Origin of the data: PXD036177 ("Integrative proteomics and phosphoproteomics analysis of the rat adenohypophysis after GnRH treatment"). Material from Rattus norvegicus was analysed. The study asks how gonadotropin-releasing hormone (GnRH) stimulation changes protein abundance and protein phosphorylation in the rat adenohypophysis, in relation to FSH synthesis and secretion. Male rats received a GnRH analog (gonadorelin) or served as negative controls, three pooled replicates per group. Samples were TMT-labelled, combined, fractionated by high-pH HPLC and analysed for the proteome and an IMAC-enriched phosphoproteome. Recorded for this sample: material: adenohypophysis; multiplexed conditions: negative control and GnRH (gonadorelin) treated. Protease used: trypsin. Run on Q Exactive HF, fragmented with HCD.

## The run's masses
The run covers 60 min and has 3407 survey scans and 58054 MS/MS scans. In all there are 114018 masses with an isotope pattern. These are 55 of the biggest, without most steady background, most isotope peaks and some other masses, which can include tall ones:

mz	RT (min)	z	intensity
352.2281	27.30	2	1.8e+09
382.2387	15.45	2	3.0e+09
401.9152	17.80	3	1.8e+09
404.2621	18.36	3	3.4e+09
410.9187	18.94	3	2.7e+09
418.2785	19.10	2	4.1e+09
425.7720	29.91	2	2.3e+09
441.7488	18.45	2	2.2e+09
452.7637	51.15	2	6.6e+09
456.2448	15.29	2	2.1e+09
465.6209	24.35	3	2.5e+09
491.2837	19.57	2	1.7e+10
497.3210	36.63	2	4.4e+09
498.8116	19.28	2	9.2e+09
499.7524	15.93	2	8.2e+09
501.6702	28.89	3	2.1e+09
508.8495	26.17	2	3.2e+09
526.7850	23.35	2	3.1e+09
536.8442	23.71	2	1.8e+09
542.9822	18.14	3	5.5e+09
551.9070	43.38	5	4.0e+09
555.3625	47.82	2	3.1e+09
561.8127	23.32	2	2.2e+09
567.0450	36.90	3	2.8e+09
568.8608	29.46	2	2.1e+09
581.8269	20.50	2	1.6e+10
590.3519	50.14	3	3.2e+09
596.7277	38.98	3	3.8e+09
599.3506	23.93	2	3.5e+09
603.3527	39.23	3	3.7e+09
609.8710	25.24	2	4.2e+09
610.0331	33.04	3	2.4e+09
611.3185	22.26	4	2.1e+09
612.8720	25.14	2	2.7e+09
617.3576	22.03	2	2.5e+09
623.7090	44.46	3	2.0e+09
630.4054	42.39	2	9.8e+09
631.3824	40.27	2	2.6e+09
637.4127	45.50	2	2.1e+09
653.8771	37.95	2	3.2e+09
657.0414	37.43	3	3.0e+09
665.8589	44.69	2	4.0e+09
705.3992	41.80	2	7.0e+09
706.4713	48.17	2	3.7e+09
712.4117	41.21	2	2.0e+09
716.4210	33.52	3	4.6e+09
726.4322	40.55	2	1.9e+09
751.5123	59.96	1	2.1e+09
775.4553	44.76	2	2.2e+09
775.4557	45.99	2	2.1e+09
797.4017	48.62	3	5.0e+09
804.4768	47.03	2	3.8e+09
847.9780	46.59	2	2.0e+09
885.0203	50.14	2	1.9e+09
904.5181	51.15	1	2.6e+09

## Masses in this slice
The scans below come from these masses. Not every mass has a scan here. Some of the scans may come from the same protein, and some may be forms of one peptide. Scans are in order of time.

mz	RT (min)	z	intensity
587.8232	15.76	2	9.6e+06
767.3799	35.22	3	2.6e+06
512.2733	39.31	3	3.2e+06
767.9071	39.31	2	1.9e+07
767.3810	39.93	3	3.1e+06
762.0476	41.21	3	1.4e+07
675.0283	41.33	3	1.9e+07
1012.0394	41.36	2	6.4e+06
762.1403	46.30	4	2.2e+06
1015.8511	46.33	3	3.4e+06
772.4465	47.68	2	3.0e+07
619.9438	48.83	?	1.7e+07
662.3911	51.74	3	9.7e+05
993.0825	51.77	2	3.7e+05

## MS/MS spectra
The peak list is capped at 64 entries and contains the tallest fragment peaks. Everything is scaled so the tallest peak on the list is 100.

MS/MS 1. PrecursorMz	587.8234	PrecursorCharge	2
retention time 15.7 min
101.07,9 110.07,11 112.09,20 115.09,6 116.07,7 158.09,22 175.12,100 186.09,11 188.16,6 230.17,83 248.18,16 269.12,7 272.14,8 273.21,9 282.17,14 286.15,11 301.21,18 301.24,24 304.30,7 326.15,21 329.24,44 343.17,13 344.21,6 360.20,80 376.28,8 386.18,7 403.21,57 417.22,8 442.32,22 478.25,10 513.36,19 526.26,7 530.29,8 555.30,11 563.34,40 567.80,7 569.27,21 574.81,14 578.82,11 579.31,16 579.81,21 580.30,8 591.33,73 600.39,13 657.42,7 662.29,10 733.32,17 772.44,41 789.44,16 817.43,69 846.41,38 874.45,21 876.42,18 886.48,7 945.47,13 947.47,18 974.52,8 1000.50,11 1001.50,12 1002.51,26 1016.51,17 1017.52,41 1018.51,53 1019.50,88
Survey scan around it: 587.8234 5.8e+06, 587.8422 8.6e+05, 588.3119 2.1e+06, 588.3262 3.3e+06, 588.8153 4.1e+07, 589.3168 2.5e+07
Proposed peptide: [+229.1629]-VLASGDNNR
Estimated probability: 99%
Marked peaks: 175.12 y1 | 403.21 y3 | 662.29 y6 | 733.32 y7 | 846.41 y8 | 329.24 b1 | 442.32 b2 | 513.36 b3 | 600.39 b4 | 657.42 b5 | 772.44 b6 | 886.48 b7 | 158.09 y1-NH3 | 272.14 y2-NH3 | 386.18 y3-NH3 | 301.24 a1 | 578.82 p-H2O++ | 579.31 p-NH3++ | 112.09 imm(R-NH3) | 230.17 tag ion | 579.81 p-NH3++ iso1

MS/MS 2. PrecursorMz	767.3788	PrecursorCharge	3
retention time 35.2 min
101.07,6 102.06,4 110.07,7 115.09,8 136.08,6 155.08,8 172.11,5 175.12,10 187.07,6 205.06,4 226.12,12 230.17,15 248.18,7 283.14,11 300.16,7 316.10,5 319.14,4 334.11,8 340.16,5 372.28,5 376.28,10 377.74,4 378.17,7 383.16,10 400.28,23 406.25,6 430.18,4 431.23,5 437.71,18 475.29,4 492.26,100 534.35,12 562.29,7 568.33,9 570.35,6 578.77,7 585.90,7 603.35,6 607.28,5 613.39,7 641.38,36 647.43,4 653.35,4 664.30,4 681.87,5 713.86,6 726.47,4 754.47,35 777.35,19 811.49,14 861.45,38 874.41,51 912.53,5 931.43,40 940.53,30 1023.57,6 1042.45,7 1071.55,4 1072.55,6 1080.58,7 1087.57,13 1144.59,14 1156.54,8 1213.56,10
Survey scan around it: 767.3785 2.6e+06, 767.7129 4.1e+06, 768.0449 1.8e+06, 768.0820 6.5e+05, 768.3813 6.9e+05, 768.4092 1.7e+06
Proposed peptide: [+229.1629]-GLP[+15.9949]GALGEM[+15.9949]GPQGPP[+15.9949]GDP[+15.9949]GFR
Estimated probability: 75%
Marked peaks: 175.12 y1 | 492.26 y4 | 607.28 y5 | 664.30 y6 | 777.35 y7 | 874.41 y8 | 437.71 y8++ | 931.43 y9 | 1156.54 y11 | 578.77 y11++ | 1213.56 y12 | 400.28 b2 | 570.35 b4 | 641.38 b5 | 754.47 b6 | 811.49 b7 | 940.53 b8 | 1087.57 b9 | 1144.59 b10 | 1042.45 y10-NH3 | 1023.57 b9-CH4SO | 1080.58 b10-CH4SO | 372.28 a2 | 613.39 a5 | 726.47 a6 | 155.08 internal GP | 187.07 internal GE | 205.06 internal M[+15.9949]G | 226.12 internal PQ | 283.14 internal GPQ | 300.16 internal LGE | 316.10 internal GEM[+15.9949]-H2O | 334.11 internal GEM[+15.9949] | 340.16 internal GPQG | 383.16 internal PP[+15.9949]GD | 430.18 internal M[+15.9949]GPQ | 101.07 imm(Q) | 102.06 imm(E) | 230.17 tag ion

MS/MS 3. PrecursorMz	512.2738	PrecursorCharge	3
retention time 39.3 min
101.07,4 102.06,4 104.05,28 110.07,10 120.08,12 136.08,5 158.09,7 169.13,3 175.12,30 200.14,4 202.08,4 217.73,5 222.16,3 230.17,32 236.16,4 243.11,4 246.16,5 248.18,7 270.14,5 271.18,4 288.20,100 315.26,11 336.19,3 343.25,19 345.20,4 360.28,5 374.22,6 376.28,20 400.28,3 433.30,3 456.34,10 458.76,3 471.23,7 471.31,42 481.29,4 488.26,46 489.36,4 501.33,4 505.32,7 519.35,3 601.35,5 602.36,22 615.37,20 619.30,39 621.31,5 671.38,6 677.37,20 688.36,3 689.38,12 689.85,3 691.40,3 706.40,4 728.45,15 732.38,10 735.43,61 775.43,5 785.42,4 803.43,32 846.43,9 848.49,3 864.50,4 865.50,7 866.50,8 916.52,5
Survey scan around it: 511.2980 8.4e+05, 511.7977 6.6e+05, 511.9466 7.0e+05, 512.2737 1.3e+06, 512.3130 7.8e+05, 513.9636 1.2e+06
Proposed peptide: [+229.1629]-IQMSNLMNQAR
Estimated probability: 99%
Marked peaks: 175.12 y1 | 246.16 y2 | 374.22 y3 | 488.26 y4 | 619.30 y5 | 732.38 y6 | 846.43 y7 | 343.25 b1 | 471.31 b2 | 602.36 b3 | 689.38 b4 | 803.43 b5 | 916.52 b6 | 158.09 y1-NH3 | 471.23 y4-NH3 | 671.38 b4-H2O | 785.42 b5-H2O | 315.26 a1 | 775.43 a5 | 202.08 internal SN | 243.11 internal NQ | 101.07 imm(Q) | 104.05 imm(M) | 230.17 tag ion

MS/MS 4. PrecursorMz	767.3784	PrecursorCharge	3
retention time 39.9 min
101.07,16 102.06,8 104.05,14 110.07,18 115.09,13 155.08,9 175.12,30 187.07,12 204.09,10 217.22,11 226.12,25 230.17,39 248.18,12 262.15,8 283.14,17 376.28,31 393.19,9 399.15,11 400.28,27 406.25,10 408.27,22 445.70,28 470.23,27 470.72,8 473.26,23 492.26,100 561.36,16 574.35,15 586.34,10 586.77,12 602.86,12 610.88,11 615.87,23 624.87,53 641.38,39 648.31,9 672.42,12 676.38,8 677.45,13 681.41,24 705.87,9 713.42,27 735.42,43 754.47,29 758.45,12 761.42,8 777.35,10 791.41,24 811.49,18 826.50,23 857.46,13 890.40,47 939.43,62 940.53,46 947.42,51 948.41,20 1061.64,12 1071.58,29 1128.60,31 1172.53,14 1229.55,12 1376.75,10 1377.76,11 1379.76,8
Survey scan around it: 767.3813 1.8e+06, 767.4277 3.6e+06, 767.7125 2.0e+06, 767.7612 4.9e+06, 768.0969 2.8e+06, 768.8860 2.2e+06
Proposed peptide: [+229.1629]-GLP[+15.9949]GALGEMGPQGP[+15.9949]P[+15.9949]GDP[+15.9949]GFR
Estimated probability: 70%
Marked peaks: 175.12 y1 | 492.26 y4 | 777.35 y7 | 890.40 y8 | 445.70 y8++ | 947.42 y9 | 1172.53 y11 | 586.77 y11++ | 1229.55 y12 | 400.28 b2 | 641.38 b5 | 754.47 b6 | 811.49 b7 | 940.53 b8 | 1071.58 b9 | 1128.60 b10 | 283.14 internal GPQ | 399.15 internal P[+15.9949]P[+15.9949]GD | 101.07 imm(Q) | 102.06 imm(E) | 104.05 imm(M) | 230.17 tag ion

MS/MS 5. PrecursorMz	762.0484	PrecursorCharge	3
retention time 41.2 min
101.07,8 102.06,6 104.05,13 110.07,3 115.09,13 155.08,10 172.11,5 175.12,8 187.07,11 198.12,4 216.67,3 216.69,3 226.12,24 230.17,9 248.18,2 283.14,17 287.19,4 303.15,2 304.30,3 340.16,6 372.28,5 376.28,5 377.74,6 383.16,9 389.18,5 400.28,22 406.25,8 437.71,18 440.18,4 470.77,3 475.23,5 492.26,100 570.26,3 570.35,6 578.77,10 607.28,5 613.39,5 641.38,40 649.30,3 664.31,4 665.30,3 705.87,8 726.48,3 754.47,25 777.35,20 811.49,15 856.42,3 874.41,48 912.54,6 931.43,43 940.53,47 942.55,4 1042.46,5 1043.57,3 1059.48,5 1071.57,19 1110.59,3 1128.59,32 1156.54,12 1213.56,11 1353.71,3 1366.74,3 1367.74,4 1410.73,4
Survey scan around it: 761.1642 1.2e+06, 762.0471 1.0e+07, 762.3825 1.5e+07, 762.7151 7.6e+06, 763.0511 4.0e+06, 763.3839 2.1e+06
Proposed peptide: [+229.1629]-GLP[+15.9949]GALGEMGPQGPP[+15.9949]GDP[+15.9949]GFR
Estimated probability: 75%
Marked peaks: 175.12 y1 | 492.26 y4 | 607.28 y5 | 664.31 y6 | 777.35 y7 | 389.18 y7++ | 874.41 y8 | 437.71 y8++ | 931.43 y9 | 1059.48 y10 | 1156.54 y11 | 578.77 y11++ | 1213.56 y12 | 287.19 b1 | 400.28 b2 | 570.35 b4 | 641.38 b5 | 754.47 b6 | 811.49 b7 | 940.53 b8 | 1071.57 b9 | 1128.59 b10 | 1353.71 b12 | 1410.73 b13 | 475.23 y4-NH3 | 1042.46 y10-NH3 | 570.26 y11-NH3++ | 1110.59 b10-H2O | 372.28 a2 | 726.48 a6 | 912.54 a8 | 155.08 internal GP | 187.07 internal GE | 198.12 internal PQ-CO | 226.12 internal PQ | 283.14 internal GPQ | 340.16 internal GPQG | 383.16 internal PP[+15.9949]GD | 101.07 imm(Q) | 102.06 imm(E) | 104.05 imm(M) | 230.17 tag ion

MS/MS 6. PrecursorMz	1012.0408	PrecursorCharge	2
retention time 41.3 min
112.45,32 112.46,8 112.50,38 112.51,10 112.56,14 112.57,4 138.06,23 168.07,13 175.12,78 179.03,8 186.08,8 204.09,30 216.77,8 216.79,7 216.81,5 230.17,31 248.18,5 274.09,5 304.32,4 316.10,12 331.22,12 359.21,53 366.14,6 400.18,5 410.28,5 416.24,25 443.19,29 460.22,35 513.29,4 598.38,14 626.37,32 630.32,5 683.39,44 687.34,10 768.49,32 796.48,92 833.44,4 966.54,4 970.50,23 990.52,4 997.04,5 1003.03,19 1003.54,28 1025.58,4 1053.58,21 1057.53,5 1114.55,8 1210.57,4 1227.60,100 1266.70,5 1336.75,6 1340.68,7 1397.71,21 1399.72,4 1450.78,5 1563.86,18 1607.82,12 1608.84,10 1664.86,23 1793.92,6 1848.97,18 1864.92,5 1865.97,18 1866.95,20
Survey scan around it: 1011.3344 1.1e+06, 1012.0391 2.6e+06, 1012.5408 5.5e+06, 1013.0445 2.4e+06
Proposed peptide: [+229.1629]-EGPLGLP[+15.9949]GSP[+15.9949]GLGGLP[+15.9949]GDR
Estimated probability: 75%
Marked peaks: 175.12 y1 | 460.22 y4 | 630.32 y6 | 687.34 y7 | 970.50 y10 | 1057.53 y11 | 1114.55 y12 | 1227.60 y13 | 1340.68 y14 | 1397.71 y15 | 1664.86 y18 | 359.21 b1 | 416.24 b2 | 513.29 b3 | 626.37 b4 | 683.39 b5 | 796.48 b6 | 966.54 b8 | 1053.58 b9 | 1450.78 b14 | 1563.86 b15 | 1848.97 b18 | 443.19 y4-NH3 | 1210.57 y13-NH3 | 331.22 a1 | 598.38 a4 | 1003.03 p-H2O++ | 230.17 tag ion | 1003.54 p-H2O++ iso1

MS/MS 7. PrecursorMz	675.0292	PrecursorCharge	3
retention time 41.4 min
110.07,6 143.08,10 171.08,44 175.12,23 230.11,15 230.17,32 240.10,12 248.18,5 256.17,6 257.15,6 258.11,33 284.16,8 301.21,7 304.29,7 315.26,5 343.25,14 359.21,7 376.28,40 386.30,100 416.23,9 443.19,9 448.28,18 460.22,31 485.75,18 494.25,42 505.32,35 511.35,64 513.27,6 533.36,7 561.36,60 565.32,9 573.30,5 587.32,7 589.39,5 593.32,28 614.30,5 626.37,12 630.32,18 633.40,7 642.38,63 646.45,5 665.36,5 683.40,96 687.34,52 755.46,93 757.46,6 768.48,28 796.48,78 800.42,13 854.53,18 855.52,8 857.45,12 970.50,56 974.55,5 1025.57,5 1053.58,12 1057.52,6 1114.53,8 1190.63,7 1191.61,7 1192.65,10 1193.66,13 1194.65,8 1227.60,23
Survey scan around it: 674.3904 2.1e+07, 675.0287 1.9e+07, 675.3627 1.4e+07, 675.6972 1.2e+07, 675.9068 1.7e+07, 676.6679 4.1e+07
Proposed peptide: [+229.1629]-EGPLGLP[+15.9949]GSP[+15.9949]GLGGLP[+15.9949]GDR
Estimated probability: 75%
Marked peaks: 175.12 y1 | 460.22 y4 | 573.30 y5 | 630.32 y6 | 687.34 y7 | 800.42 y8 | 857.45 y9 | 970.50 y10 | 485.75 y10++ | 1057.52 y11 | 1114.53 y12 | 1227.60 y13 | 614.30 y13++ | 359.21 b1 | 416.23 b2 | 626.37 b4 | 683.40 b5 | 796.48 b6 | 1053.58 b9 | 443.19 y4-NH3 | 768.48 a6 | 240.10 internal P[+15.9949]GS-H2O | 258.11 internal P[+15.9949]GS | 284.16 internal GLP[+15.9949] | 230.17 tag ion

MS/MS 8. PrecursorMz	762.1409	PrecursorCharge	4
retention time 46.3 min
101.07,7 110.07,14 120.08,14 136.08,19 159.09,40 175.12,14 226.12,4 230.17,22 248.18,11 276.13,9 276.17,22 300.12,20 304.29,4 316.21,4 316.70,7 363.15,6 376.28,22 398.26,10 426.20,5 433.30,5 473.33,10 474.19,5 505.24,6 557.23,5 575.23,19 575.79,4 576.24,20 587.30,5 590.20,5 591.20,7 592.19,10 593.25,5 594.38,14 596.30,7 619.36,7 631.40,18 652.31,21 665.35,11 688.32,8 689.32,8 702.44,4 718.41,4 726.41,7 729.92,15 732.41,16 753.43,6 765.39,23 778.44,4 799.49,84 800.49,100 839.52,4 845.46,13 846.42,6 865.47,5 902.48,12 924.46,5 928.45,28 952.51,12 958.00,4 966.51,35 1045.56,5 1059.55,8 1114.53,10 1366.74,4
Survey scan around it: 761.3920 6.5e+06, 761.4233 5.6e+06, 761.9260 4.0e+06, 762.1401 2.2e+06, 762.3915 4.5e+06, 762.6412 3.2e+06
Proposed peptide: [+229.1629]-PAPVLGSTERPEPENQWYLFNDTR
Estimated probability: 99%
Marked peaks: 175.12 y1 | 276.17 y2 | 505.24 y4 | 652.31 y5 | 765.39 y6 | 928.45 y7 | 1114.53 y8 | 398.26 b2 | 594.38 b4 | 619.36 b10++ | 732.41 b12++ | 845.46 b14++ | 902.48 b15++ | 966.51 b16++ | 1059.55 b17++ | 958.00 b16-NH3++ | 101.07 imm(Q) | 120.08 imm(F) | 136.08 imm(Y) | 159.09 imm(W) | 230.17 tag ion

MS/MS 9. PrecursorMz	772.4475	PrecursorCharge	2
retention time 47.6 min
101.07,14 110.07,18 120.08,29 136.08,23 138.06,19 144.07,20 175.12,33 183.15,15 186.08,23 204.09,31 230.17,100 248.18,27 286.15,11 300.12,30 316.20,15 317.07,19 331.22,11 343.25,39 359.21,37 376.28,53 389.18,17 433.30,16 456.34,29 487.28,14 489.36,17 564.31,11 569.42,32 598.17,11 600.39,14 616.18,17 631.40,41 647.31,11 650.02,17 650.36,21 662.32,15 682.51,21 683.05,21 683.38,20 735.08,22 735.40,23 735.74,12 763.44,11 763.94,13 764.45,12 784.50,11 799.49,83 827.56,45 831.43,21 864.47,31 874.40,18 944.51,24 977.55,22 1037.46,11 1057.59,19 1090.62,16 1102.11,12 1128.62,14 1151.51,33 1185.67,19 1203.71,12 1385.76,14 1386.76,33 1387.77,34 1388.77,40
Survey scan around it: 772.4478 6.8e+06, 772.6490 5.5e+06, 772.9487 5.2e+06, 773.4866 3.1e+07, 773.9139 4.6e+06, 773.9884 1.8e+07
Proposed peptide: [+229.1629]-EQC[+57.0215]LALLALGAR
Estimated probability: 99%
Marked peaks: 175.12 y1 | 600.39 y6 | 784.50 y8 | 1185.67 y11 | 359.21 b1 | 647.31 b3 | 831.43 b5 | 944.51 b6 | 1057.59 b7 | 1128.62 b8 | 286.15 y3-NH3 | 331.22 a1 | 763.44 p-H2O++ | 763.94 p-NH3++ | 101.07 imm(Q) | 230.17 tag ion

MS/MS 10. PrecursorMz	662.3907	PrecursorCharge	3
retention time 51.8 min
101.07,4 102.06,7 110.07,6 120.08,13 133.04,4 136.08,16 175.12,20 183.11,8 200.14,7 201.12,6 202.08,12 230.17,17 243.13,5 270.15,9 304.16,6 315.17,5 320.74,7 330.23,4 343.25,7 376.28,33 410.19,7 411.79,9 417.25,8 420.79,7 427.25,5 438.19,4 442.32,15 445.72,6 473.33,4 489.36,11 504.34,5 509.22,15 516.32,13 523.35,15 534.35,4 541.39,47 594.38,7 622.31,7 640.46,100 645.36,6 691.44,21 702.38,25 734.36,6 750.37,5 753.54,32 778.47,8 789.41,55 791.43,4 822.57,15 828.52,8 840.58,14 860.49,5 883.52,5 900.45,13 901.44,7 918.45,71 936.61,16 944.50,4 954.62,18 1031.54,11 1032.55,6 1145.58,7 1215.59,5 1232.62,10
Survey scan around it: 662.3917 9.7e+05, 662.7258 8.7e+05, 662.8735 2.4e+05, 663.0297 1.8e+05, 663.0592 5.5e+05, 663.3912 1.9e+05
Proposed peptide: [+229.1629]-LVVVISNIESGEVLER
Estimated probability: 99%
Marked peaks: 175.12 y1 | 304.16 y2 | 417.25 y3 | 516.32 y4 | 645.36 y5 | 702.38 y6 | 789.41 y7 | 918.45 y8 | 1031.54 y9 | 1145.58 y10 | 1232.62 y11 | 343.25 b1 | 442.32 b2 | 541.39 b3 | 640.46 b4 | 753.54 b5 | 840.58 b6 | 954.62 b7 | 900.45 y8-H2O | 901.44 y8-NH3 | 1215.59 y11-NH3 | 822.57 b6-H2O | 936.61 b7-H2O | 183.11 internal IS-H2O | 201.12 internal IS | 202.08 internal SN | 243.13 internal IE | 315.17 internal ISN | 102.06 imm(E) | 230.17 tag ion

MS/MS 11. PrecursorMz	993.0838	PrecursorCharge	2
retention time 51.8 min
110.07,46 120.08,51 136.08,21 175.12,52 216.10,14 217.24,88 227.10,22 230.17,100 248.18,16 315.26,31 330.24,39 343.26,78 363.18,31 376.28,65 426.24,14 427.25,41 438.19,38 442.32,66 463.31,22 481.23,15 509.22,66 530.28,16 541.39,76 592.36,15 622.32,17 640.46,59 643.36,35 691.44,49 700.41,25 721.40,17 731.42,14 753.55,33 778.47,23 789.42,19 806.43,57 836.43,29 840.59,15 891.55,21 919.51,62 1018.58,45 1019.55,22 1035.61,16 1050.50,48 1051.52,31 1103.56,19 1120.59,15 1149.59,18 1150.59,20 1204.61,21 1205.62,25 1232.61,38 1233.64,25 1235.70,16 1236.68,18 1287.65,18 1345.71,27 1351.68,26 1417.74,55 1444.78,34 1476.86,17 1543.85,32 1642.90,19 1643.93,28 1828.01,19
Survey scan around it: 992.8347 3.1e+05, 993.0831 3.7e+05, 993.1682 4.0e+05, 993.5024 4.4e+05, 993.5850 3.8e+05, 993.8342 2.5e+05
Same neutral mass as scan 10, in a different charge state and at about the same time. Shared peaks include scan 10's b2, b3, b4, b5, b6, y1, y7 and y11.
Proposed peptide: [+229.1629]-LVVVISNIESGEVLER
Estimated probability: 99%
Marked peaks: 175.12 y1 | 789.42 y7 | 1232.61 y11 | 1345.71 y12 | 1444.78 y13 | 1543.85 y14 | 1642.90 y15 | 343.26 b1 | 442.32 b2 | 541.39 b3 | 640.46 b4 | 753.55 b5 | 840.59 b6 | 315.26 a1 | 230.17 tag ion

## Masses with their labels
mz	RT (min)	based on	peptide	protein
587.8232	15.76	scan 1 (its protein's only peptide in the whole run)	[+229.1629]-VLASGDNNR	Pla2g15 (rests on one peptide)
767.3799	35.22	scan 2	[+229.1629]-GLP[+15.9949]GALGEM[+15.9949]GPQGPP[+15.9949]GDP[+15.9949]GFR (uncertain)	Col4a2, if the peptide is right
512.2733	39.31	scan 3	[+229.1629]-IQMSNLMNQAR	Atp6v1e1
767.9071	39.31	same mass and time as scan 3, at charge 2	[+229.1629]-IQMSNLMNQAR	Atp6v1e1
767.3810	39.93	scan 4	[+229.1629]-GLP[+15.9949]GALGEMGPQGP[+15.9949]P[+15.9949]GDP[+15.9949]GFR (uncertain)	Col4a2, if the peptide is right
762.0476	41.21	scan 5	[+229.1629]-GLP[+15.9949]GALGEMGPQGPP[+15.9949]GDP[+15.9949]GFR (uncertain)	Col4a2, if the peptide is right
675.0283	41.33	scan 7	[+229.1629]-EGPLGLP[+15.9949]GSP[+15.9949]GLGGLP[+15.9949]GDR (uncertain)	Col4a2, if the peptide is right
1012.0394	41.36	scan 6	[+229.1629]-EGPLGLP[+15.9949]GSP[+15.9949]GLGGLP[+15.9949]GDR (uncertain)	Col4a2, if the peptide is right
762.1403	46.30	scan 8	[+229.1629]-PAPVLGSTERPEPENQWYLFNDTR	Usp35
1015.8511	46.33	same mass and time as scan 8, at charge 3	[+229.1629]-PAPVLGSTERPEPENQWYLFNDTR	Usp35
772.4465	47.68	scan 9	[+229.1629]-EQC[+57.0215]LALLALGAR	Usp35
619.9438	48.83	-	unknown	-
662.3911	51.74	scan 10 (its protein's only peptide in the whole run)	[+229.1629]-LVVVISNIESGEVLER	Mad2l1 (rests on one peptide)
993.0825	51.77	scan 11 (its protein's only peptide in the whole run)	[+229.1629]-LVVVISNIESGEVLER	Mad2l1 (rests on one peptide)

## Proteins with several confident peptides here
- Scans 8 and 9: 2 peptides of ubiquitinyl hydrolase 1 (Usp35, F1M8S4). These scans cover residues 36-47 and 864-887 of its 1007 residues.